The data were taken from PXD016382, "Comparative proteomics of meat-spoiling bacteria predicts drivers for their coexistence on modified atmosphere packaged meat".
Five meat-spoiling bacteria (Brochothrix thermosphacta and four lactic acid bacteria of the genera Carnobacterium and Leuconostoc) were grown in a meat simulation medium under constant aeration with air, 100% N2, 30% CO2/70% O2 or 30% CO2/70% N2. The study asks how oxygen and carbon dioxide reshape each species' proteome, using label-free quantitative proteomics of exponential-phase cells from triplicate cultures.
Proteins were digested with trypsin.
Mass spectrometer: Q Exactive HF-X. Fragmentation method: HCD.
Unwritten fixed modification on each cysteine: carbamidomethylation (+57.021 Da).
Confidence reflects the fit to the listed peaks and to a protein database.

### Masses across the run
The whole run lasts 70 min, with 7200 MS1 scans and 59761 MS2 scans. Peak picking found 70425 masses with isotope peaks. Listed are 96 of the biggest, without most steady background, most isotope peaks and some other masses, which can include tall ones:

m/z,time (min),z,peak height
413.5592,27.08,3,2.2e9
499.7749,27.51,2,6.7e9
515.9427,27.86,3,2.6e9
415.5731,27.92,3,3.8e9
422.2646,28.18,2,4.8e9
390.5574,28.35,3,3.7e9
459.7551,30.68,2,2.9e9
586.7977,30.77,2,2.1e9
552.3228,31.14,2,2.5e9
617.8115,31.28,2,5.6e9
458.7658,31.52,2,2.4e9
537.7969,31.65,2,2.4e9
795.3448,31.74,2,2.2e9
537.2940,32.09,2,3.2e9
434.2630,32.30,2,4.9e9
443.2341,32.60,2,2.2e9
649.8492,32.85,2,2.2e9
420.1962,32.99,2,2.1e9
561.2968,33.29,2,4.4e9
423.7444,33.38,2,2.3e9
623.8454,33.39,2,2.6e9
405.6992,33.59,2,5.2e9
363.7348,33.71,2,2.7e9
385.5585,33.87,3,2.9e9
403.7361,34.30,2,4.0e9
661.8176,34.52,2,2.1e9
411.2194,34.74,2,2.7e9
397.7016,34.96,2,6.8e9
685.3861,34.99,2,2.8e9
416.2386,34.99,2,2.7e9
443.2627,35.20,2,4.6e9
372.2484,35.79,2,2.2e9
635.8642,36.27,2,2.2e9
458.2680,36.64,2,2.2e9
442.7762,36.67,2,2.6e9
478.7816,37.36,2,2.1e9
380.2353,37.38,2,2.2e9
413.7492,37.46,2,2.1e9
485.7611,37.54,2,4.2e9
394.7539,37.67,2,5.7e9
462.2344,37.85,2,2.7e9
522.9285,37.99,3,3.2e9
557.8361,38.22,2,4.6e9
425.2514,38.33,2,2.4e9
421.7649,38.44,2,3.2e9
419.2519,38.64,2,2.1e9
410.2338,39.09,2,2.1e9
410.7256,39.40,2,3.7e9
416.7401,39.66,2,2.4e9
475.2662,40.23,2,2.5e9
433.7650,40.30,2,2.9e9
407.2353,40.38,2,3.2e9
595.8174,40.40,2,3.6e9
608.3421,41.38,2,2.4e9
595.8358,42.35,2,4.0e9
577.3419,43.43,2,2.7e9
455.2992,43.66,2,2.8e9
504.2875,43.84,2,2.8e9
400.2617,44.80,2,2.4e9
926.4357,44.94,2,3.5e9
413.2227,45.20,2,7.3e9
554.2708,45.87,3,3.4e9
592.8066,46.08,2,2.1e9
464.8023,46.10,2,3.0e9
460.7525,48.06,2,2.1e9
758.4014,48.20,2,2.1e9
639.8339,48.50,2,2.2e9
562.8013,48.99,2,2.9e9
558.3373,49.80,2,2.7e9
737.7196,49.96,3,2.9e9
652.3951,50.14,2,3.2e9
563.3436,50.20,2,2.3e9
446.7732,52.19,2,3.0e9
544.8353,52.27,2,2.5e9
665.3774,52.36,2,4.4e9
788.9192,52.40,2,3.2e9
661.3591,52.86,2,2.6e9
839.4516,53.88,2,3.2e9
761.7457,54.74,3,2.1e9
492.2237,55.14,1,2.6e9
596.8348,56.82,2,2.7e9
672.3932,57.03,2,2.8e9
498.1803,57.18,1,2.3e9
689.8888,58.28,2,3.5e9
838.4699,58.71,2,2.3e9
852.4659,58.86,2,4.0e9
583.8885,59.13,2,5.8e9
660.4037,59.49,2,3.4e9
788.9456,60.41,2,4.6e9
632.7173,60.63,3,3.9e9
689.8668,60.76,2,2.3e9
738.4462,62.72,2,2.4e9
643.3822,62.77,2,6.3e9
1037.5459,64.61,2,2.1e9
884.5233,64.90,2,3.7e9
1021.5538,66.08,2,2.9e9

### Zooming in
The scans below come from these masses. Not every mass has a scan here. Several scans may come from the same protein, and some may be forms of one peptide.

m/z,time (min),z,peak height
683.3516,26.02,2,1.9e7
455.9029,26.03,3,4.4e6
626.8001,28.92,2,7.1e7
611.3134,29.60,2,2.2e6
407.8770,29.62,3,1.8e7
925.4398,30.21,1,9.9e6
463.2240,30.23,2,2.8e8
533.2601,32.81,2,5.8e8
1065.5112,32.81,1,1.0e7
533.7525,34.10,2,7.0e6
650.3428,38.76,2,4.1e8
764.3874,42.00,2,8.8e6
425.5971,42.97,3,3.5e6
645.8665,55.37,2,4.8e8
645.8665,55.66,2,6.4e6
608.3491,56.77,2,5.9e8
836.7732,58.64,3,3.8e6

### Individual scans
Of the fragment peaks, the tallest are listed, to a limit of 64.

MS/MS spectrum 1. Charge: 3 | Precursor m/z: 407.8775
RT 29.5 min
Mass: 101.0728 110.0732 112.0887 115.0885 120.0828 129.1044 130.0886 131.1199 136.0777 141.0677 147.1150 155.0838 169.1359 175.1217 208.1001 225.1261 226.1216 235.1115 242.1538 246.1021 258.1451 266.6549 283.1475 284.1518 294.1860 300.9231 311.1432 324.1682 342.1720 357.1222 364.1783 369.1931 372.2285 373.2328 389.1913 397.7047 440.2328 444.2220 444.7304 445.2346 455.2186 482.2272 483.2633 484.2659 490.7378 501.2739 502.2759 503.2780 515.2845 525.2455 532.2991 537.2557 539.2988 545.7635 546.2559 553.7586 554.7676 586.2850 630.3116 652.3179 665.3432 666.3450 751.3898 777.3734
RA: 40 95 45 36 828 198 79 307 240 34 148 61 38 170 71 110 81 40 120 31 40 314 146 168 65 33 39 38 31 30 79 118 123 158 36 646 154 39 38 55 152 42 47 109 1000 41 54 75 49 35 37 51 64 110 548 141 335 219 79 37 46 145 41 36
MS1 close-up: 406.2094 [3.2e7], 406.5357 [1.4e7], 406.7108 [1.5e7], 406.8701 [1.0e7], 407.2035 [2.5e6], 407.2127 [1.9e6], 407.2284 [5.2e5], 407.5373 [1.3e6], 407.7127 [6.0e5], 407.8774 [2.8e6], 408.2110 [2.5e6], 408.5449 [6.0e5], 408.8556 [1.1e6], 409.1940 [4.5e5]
Leading candidate: LQADFDNSRR
Assignment confidence: very high
Protein: Protein GrpE (grpE, A0A1D2LDY7)
Annotated peaks:
* 175.1217 = y_1
* 532.2991 = y_4
* 266.6549 = y_4^2
* 324.1682 = y_5^2
* 397.7047 = y_6^2
* 455.2186 = y_7^2
* 490.7378 = y_8^2
* 554.7676 = y_9^2
* 242.1538 = b_2
* 777.3734 = y_6-NH3
* 389.1913 = y_6-NH3^2
* 482.2272 = y_8-NH3^2
* 545.7635 = y_9-H2O^2
* 546.2559 = y_9-NH3^2
* 225.1261 = b_2-NH3
* 101.0728 = imm(Q)
* 112.0887 = imm(R-NH3)
* 120.0828 = imm(F)

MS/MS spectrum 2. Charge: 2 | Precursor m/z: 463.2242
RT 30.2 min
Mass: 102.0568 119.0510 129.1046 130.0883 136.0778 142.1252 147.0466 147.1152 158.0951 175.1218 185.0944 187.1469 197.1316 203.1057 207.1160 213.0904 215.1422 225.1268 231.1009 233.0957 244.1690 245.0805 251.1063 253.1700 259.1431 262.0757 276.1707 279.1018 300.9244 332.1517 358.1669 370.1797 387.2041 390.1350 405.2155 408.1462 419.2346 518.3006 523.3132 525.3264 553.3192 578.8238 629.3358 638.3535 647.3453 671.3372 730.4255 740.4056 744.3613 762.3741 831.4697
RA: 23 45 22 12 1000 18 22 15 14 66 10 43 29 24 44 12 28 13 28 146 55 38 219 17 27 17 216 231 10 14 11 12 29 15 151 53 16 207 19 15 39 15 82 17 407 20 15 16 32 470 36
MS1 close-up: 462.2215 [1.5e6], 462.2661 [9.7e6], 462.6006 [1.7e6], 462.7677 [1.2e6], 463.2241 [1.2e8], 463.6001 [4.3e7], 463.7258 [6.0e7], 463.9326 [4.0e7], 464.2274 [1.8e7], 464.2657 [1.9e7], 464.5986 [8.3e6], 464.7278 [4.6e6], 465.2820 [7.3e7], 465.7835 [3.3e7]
Leading candidate: YDELETR
Assignment confidence: very high
Protein: Protein GrpE (grpE, A0A1D2LDY7)
Annotated peaks:
* 175.1218 = y_1
* 276.1707 = y_2
* 405.2155 = y_3
* 518.3006 = y_4
* 647.3453 = y_5
* 762.3741 = y_6
* 279.1018 = b_2
* 408.1462 = b_3
* 158.0951 = y_1-NH3
* 259.1431 = y_2-NH3
* 387.2041 = y_3-H2O
* 629.3358 = y_5-H2O
* 744.3613 = y_6-H2O
* 390.1350 = b_3-H2O
* 251.1063 = a_2
* 203.1057 = internal ET-CO
* 213.0904 = internal ET-H2O
* 231.1009 = internal ET
* 245.0805 = internal DE
* 358.1669 = internal DEL
* 102.0568 = imm(E)
* 136.0778 = imm(Y)

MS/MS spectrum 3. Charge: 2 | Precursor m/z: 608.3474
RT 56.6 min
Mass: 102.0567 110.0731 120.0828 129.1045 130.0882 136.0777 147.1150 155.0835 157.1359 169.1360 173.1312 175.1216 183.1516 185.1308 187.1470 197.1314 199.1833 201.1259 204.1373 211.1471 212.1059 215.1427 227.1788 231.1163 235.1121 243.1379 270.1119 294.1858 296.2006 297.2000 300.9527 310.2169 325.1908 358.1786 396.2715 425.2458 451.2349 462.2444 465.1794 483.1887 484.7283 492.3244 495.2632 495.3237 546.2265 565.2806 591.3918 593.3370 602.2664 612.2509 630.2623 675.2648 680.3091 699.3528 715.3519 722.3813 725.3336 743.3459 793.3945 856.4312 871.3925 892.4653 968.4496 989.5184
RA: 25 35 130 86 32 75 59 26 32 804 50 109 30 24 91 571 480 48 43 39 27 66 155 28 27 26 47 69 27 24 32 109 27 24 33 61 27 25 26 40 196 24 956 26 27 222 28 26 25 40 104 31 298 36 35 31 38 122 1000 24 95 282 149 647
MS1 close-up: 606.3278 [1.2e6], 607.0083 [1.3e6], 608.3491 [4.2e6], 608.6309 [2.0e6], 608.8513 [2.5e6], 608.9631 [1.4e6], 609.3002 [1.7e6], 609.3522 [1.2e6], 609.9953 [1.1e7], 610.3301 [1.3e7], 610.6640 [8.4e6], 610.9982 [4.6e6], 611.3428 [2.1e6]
Leading candidate: LLPVLDNFER
Assignment confidence: very high
Protein: Protein GrpE (grpE, A0A1D2LDY7)
Annotated peaks:
* 175.1216 = y_1
* 451.2349 = y_3
* 565.2806 = y_4
* 680.3091 = y_5
* 793.3945 = y_6
* 892.4653 = y_7
* 989.5184 = y_8
* 495.2632 = y_8^2
* 227.1788 = b_2
* 199.1833 = a_2
* 169.1360 = internal PV-CO
* 183.1516 = internal LP-CO
* 197.1314 = internal PV
* 211.1471 = internal LP
* 310.2169 = internal LPV
* 425.2458 = internal PVLD
* 102.0567 = imm(E)
* 120.0828 = imm(F)
Probably mixed in: ETHDFLLPGDFEEFK (3+), giving y_1 147.1150, y_2 294.1858, b_4 483.1887, b_5 630.2623, b_6 743.3459, b_7 856.4312, y_7 871.3925, y_8 968.4496

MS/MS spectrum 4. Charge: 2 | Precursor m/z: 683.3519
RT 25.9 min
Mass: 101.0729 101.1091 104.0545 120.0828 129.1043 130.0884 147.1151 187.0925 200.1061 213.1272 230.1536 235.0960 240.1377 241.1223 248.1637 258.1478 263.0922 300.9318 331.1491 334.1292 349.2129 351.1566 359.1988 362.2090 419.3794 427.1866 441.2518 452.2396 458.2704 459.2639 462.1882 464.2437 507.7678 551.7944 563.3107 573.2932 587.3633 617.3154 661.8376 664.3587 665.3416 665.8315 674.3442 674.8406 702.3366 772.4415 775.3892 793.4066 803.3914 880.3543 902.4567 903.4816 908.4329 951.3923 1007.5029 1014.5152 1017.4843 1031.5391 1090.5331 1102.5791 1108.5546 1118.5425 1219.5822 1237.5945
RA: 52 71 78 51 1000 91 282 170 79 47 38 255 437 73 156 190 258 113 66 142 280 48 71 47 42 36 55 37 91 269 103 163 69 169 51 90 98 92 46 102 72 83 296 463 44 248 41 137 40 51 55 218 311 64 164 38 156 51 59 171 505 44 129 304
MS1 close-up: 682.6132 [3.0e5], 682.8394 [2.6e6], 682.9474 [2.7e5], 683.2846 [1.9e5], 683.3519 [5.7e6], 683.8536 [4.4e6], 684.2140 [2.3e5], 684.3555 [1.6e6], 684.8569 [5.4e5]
Leading candidate: KETVDETVDTTK
Assignment confidence: very high
Protein: Protein GrpE (grpE, A0A1D2LDY7)
Annotated peaks:
* 147.1151 = y_1
* 248.1637 = y_2
* 349.2129 = y_3
* 464.2437 = y_4
* 563.3107 = y_5
* 664.3587 = y_6
* 793.4066 = y_7
* 908.4329 = y_8
* 1007.5029 = y_9
* 1108.5546 = y_10
* 1237.5945 = y_11
* 258.1478 = b_2
* 359.1988 = b_3
* 458.2704 = b_4
* 573.2932 = b_5
* 702.3366 = b_6
* 803.3914 = b_7
* 902.4567 = b_8
* 1017.4843 = b_9
* 1118.5425 = b_10
* 1219.5822 = b_11
* 129.1043 = y_1-H2O
* 130.0884 = y_1-NH3
* 775.3892 = y_7-H2O
* 1090.5331 = y_10-H2O
* 240.1377 = b_2-H2O
* 241.1223 = b_2-NH3
* 101.1091 = a_1
* 230.1536 = a_2
* 674.3442 = prec-H2O^2
* 674.8406 = prec-NH3^2

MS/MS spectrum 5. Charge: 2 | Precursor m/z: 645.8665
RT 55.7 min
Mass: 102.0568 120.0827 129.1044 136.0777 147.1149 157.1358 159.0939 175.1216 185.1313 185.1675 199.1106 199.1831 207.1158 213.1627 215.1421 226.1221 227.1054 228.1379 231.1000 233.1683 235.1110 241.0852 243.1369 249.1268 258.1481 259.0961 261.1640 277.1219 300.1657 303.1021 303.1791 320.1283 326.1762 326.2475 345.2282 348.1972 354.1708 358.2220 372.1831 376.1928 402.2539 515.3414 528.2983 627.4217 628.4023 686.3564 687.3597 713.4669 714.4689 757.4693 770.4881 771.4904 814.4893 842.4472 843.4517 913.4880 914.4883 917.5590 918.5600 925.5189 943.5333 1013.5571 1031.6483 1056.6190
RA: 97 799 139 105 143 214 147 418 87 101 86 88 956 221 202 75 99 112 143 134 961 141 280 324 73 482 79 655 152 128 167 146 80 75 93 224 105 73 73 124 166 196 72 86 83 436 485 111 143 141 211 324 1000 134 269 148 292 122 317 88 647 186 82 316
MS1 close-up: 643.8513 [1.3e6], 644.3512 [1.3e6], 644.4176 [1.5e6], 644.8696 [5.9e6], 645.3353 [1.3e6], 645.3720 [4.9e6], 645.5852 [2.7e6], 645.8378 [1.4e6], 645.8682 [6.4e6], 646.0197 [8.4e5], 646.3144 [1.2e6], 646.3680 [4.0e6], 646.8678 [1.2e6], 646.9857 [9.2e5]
Leading candidate: SFLEGIEIVQR
Assignment confidence: very high
Protein: Protein GrpE (grpE, A0A1D2LDY7)
Annotated peaks:
* 175.1216 = y_1
* 303.1791 = y_2
* 402.2539 = y_3
* 515.3414 = y_4
* 757.4693 = y_6
* 814.4893 = y_7
* 943.5333 = y_8
* 1056.6190 = y_9
* 235.1110 = b_2
* 348.1972 = b_3
* 925.5189 = y_8-H2O
* 207.1158 = a_2
* 102.0568 = imm(E)
* 120.0827 = imm(F)

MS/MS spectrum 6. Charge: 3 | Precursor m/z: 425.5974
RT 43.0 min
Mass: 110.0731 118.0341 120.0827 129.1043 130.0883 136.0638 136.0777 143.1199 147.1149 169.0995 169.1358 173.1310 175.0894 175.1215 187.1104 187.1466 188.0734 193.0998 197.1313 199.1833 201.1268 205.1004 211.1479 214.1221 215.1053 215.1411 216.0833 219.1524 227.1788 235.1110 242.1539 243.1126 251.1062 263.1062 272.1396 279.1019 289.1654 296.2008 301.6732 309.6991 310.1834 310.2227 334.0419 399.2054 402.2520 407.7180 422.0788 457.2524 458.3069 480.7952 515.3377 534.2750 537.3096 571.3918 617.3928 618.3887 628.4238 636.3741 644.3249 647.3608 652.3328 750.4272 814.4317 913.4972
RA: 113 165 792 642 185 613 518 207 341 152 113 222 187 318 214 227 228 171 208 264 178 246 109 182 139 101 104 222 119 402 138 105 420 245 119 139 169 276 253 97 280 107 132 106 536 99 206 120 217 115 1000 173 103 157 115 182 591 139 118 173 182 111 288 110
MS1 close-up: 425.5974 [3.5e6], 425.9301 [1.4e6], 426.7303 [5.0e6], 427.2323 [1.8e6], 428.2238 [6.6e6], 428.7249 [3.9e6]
Leading candidate: YKNQILLLNR
Assignment confidence: very high
Protein: 8-oxo-dGTP diphosphatase (BTBSAS_10069, A0A1D2LEI1)
Annotated peaks:
* 175.1215 = y_1
* 289.1654 = y_2
* 402.2520 = y_3
* 515.3377 = y_4
* 628.4238 = y_5
* 534.2750 = b_4
* 647.3608 = b_5
* 272.1396 = y_2-NH3
* 136.0777 = imm(Y)

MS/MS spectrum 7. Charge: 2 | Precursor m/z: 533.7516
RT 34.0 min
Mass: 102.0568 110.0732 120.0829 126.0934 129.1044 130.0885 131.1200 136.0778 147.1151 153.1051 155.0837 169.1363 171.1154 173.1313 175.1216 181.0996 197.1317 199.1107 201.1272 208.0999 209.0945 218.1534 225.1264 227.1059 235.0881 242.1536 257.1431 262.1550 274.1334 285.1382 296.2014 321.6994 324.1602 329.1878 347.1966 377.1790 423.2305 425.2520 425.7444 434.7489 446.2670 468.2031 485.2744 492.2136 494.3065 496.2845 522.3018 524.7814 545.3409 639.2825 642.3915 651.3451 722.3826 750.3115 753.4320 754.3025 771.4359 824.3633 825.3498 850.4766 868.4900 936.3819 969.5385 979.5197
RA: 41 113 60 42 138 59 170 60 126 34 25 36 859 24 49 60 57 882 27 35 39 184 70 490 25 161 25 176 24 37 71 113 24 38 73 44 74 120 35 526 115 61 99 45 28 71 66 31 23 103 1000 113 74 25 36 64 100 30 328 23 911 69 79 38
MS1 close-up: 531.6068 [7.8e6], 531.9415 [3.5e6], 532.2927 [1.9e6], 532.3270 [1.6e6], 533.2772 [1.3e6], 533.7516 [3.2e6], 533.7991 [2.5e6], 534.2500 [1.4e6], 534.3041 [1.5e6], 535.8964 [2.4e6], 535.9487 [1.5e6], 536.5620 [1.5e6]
Leading candidate: LQADFDN[Deamidated]SR
Assignment confidence: high
Protein: Protein GrpE (grpE, A0A1D2LDY7)
Annotated peaks:
* 175.1216 = y_1
* 262.1550 = y_2
* 492.2136 = y_4
* 639.2825 = y_5
* 825.3498 = y_7
* 242.1536 = b_2
* 936.3819 = y_8-NH3
* 468.2031 = y_8-H2O^2
* 225.1264 = b_2-NH3
* 120.0829 = imm(F)

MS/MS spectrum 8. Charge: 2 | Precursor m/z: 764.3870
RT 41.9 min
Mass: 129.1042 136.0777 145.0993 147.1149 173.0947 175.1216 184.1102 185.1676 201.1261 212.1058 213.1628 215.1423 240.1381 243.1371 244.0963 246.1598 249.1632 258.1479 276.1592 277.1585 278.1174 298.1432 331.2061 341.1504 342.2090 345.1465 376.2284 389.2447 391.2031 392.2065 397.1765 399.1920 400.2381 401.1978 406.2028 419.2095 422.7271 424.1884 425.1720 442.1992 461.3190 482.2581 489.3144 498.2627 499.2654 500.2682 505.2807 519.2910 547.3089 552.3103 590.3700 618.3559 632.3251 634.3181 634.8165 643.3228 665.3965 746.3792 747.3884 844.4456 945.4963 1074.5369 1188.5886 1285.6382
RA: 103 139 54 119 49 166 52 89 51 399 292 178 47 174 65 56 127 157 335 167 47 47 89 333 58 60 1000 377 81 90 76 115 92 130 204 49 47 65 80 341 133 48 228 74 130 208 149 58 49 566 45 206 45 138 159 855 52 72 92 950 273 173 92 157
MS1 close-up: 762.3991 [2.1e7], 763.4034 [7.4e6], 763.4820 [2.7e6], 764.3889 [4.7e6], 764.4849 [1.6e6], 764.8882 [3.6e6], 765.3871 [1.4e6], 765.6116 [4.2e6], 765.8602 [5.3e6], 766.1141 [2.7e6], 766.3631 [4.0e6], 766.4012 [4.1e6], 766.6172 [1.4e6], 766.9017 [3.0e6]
Leading candidate: LEPNETPEACVLR
Assignment confidence: very high
Protein: 8-oxo-dGTP diphosphatase (BTBSAS_10069, A0A1D2LEI1)
Annotated peaks:
* 175.1216 = y_1
* 547.3089 = y_4
* 747.3884 = y_6
* 844.4456 = y_7
* 422.7271 = y_7^2
* 945.4963 = y_8
* 1074.5369 = y_9
* 1188.5886 = y_10
* 1285.6382 = y_11
* 643.3228 = y_11^2
* 243.1371 = b_2
* 634.3181 = y_11-H2O^2
* 215.1423 = a_2
* 298.1432 = internal PEA
* 341.1504 = internal EPN
* 345.1465 = internal NET
* 399.1920 = internal TPEA
* 442.1992 = internal PNET
* 634.8165 = y_11-H2O^2+i

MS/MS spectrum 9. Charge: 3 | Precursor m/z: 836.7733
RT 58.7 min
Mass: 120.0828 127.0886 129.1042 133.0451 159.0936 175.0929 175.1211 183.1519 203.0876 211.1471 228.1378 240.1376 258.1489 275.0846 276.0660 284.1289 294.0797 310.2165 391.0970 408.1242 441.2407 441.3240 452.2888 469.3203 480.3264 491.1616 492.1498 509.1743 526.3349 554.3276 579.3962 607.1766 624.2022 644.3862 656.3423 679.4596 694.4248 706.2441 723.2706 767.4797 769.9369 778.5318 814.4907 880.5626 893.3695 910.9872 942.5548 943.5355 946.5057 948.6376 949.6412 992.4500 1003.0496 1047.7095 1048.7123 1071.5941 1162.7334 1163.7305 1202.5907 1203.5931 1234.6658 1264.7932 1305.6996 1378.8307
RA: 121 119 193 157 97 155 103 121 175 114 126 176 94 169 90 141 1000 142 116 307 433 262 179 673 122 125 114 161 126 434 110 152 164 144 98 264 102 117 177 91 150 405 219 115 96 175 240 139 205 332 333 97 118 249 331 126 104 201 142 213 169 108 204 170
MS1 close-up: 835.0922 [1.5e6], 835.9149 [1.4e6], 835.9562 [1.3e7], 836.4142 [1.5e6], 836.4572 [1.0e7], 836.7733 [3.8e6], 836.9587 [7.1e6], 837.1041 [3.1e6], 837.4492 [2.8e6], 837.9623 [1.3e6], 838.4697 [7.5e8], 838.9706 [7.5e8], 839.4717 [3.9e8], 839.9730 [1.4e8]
Compared with scan 5, the neutral mass is about 1217.58 Da heavier. Recurring here: that scan's y_1, y_7 and y_8.
Leading candidate: AMATELAGEDTKSFLEGIEIVQR
Assignment confidence: high
Protein: Protein GrpE (grpE, A0A1D2LDY7)
Annotated peaks:
* 175.1211 = y_1
* 644.3862 = y_5
* 814.4907 = y_7
* 943.5355 = y_8
* 910.9872 = y_16^2
* 946.5057 = y_17^2
* 1003.0496 = y_18^2
* 203.0876 = b_2
* 175.0929 = a_2
* 120.0828 = imm(F)

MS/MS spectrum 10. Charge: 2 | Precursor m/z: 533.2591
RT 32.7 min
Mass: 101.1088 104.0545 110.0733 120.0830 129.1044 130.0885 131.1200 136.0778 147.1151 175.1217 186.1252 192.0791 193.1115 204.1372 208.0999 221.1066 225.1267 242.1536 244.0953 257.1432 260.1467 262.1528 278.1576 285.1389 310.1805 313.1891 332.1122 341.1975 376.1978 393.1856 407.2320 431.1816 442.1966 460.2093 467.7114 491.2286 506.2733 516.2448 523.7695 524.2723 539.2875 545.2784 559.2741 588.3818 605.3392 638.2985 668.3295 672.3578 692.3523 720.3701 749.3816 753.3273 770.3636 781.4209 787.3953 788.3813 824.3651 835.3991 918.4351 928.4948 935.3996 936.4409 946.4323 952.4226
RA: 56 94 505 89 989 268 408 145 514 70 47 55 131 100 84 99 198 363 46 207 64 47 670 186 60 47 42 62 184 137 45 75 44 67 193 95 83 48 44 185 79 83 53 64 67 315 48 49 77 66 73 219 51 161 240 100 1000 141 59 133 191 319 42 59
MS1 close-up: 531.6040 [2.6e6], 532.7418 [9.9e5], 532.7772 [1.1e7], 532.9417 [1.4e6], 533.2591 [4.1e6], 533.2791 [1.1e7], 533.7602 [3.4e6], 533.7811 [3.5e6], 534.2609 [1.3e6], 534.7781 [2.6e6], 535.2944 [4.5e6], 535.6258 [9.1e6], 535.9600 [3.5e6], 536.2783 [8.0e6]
Compared with scan 7, the neutral mass is about 0.99 Da lighter. Recurring here: scan 7's b_2, y_1 and y_2. Shifted by that mass: that scan's y_4 to 491.2286, y_5 to 638.2985, y_7 to 824.3651.
Leading candidate: LQADFDNSR
Assignment confidence: very high
Protein: Protein GrpE (grpE, A0A1D2LDY7)
Annotated peaks:
* 175.1217 = y_1
* 262.1528 = y_2
* 376.1978 = y_3
* 491.2286 = y_4
* 638.2985 = y_5
* 753.3273 = y_6
* 824.3651 = y_7
* 952.4226 = y_8
* 242.1536 = b_2
* 313.1891 = b_3
* 935.3996 = y_8-NH3
* 467.7114 = y_8-H2O^2
* 225.1267 = b_2-NH3
* 120.0830 = imm(F)

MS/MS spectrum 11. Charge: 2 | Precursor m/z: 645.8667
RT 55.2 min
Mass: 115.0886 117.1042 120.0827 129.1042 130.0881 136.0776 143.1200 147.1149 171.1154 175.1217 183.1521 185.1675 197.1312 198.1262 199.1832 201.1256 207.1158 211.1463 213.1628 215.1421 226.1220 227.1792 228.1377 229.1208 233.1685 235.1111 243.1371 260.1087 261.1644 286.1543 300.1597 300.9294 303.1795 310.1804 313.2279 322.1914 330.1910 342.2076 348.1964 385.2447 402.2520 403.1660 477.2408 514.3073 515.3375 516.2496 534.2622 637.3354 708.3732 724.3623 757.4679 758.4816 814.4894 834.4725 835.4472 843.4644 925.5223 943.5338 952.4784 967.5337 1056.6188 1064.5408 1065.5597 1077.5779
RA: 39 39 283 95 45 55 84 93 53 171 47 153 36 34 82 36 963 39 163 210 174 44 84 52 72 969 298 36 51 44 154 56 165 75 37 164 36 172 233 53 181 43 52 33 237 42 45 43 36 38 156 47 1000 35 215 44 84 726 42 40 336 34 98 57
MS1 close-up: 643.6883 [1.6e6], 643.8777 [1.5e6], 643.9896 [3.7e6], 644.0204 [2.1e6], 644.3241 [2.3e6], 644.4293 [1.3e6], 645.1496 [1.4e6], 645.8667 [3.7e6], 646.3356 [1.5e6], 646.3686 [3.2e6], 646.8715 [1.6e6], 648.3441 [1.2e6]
Same precursor as scan 5 and at about the same time. Shared peaks include that scan's y_1, y_2, y_3, y_4, y_6, y_7, y_8 and y_9.
Leading candidate: SFLEGIEIVQR
Assignment confidence: very high
Protein: Protein GrpE (grpE, A0A1D2LDY7)
Annotated peaks:
* 175.1217 = y_1
* 303.1795 = y_2
* 402.2520 = y_3
* 515.3375 = y_4
* 757.4679 = y_6
* 814.4894 = y_7
* 943.5338 = y_8
* 1056.6188 = y_9
* 235.1111 = b_2
* 348.1964 = b_3
* 477.2408 = b_4
* 534.2622 = b_5
* 286.1543 = y_2-NH3
* 925.5223 = y_8-H2O
* 516.2496 = b_5-H2O
* 207.1158 = a_2
* 143.1200 = internal GI-CO
* 171.1154 = internal GI
* 185.1675 = internal IV-CO
* 213.1628 = internal IV
* 215.1421 = internal LE-CO
* 228.1377 = internal VQ
* 233.1685 = internal FL-CO
* 243.1371 = internal LE
* 261.1644 = internal FL
* 300.1597 = internal LEG
* 342.2076 = internal EIV
* 120.0827 = imm(F)

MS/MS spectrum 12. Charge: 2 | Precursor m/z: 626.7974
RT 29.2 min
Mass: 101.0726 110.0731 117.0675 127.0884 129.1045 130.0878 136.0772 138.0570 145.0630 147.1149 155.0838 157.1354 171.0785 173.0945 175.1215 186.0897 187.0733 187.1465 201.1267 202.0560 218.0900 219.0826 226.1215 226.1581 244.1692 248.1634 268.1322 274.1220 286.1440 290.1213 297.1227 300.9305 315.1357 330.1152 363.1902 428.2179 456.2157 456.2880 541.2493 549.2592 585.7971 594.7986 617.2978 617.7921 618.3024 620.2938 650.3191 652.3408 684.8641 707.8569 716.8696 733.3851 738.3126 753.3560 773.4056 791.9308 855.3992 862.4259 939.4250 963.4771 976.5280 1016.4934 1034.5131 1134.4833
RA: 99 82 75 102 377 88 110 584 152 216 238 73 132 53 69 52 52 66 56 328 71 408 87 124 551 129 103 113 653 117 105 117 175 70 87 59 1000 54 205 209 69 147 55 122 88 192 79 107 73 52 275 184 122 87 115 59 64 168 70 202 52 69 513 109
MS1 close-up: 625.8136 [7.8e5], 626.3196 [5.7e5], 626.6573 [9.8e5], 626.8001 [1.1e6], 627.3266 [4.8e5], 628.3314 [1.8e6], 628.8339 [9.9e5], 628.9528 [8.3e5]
Leading candidate: AM[Oxidation]ATELAGEDTK
Assignment confidence: very high
Protein: Protein GrpE (grpE, A0A1D2LDY7)
Annotated peaks:
* 147.1149 = y_1
* 248.1634 = y_2
* 363.1902 = y_3
* 549.2592 = y_5
* 620.2938 = y_6
* 733.3851 = y_7
* 862.4259 = y_8
* 963.4771 = y_9
* 1034.5131 = y_10
* 219.0826 = b_2
* 290.1213 = b_3
* 129.1045 = y_1-H2O
* 130.0878 = y_1-NH3
* 1016.4934 = y_10-H2O
* 155.0838 = b_2-CH4SO
* 226.1215 = b_3-CH4SO
* 456.2157 = b_5-CH4SO
* 594.7986 = prec-CH4SO^2
* 617.7921 = prec-H2O^2

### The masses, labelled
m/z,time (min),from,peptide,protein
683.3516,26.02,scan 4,KETVDETVDTTK,grpE
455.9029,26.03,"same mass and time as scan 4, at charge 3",KETVDETVDTTK,grpE
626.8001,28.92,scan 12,AM[Oxidation]ATELAGEDTK,grpE
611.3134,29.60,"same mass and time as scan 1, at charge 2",LQADFDNSRR,grpE
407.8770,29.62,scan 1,LQADFDNSRR,grpE
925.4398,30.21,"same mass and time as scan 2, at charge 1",YDELETR,grpE
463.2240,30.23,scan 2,YDELETR,grpE
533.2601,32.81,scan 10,LQADFDNSR,grpE
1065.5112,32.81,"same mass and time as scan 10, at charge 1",LQADFDNSR,grpE
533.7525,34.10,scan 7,LQADFDN[Deamidated]SR,grpE
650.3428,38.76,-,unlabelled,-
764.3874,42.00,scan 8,LEPNETPEACVLR,8-oxo-dGTP diphosphatase (A0A1D2LEI1)
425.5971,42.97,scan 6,YKNQILLLNR,8-oxo-dGTP diphosphatase (A0A1D2LEI1)
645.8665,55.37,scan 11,SFLEGIEIVQR,grpE
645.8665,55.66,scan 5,SFLEGIEIVQR,grpE
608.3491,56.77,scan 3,LLPVLDNFER,grpE
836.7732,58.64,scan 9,AMATELAGEDTKSFLEGIEIVQR,grpE

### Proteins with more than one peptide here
- Scans 1, 2, 3, 4, 5, 7, 9, 10, 11 and 12: 8 peptides of Protein GrpE (grpE, A0A1D2LDY7). These scans cover residues 7-18, 51-57, 61-70 and 91-123 of its 189 residues.
- Scans 6 and 8: 2 peptides of 8-oxo-dGTP diphosphatase (BTBSAS_10069, A0A1D2LEI1). These scans cover residues 11-20 and 36-48 of its 154 residues.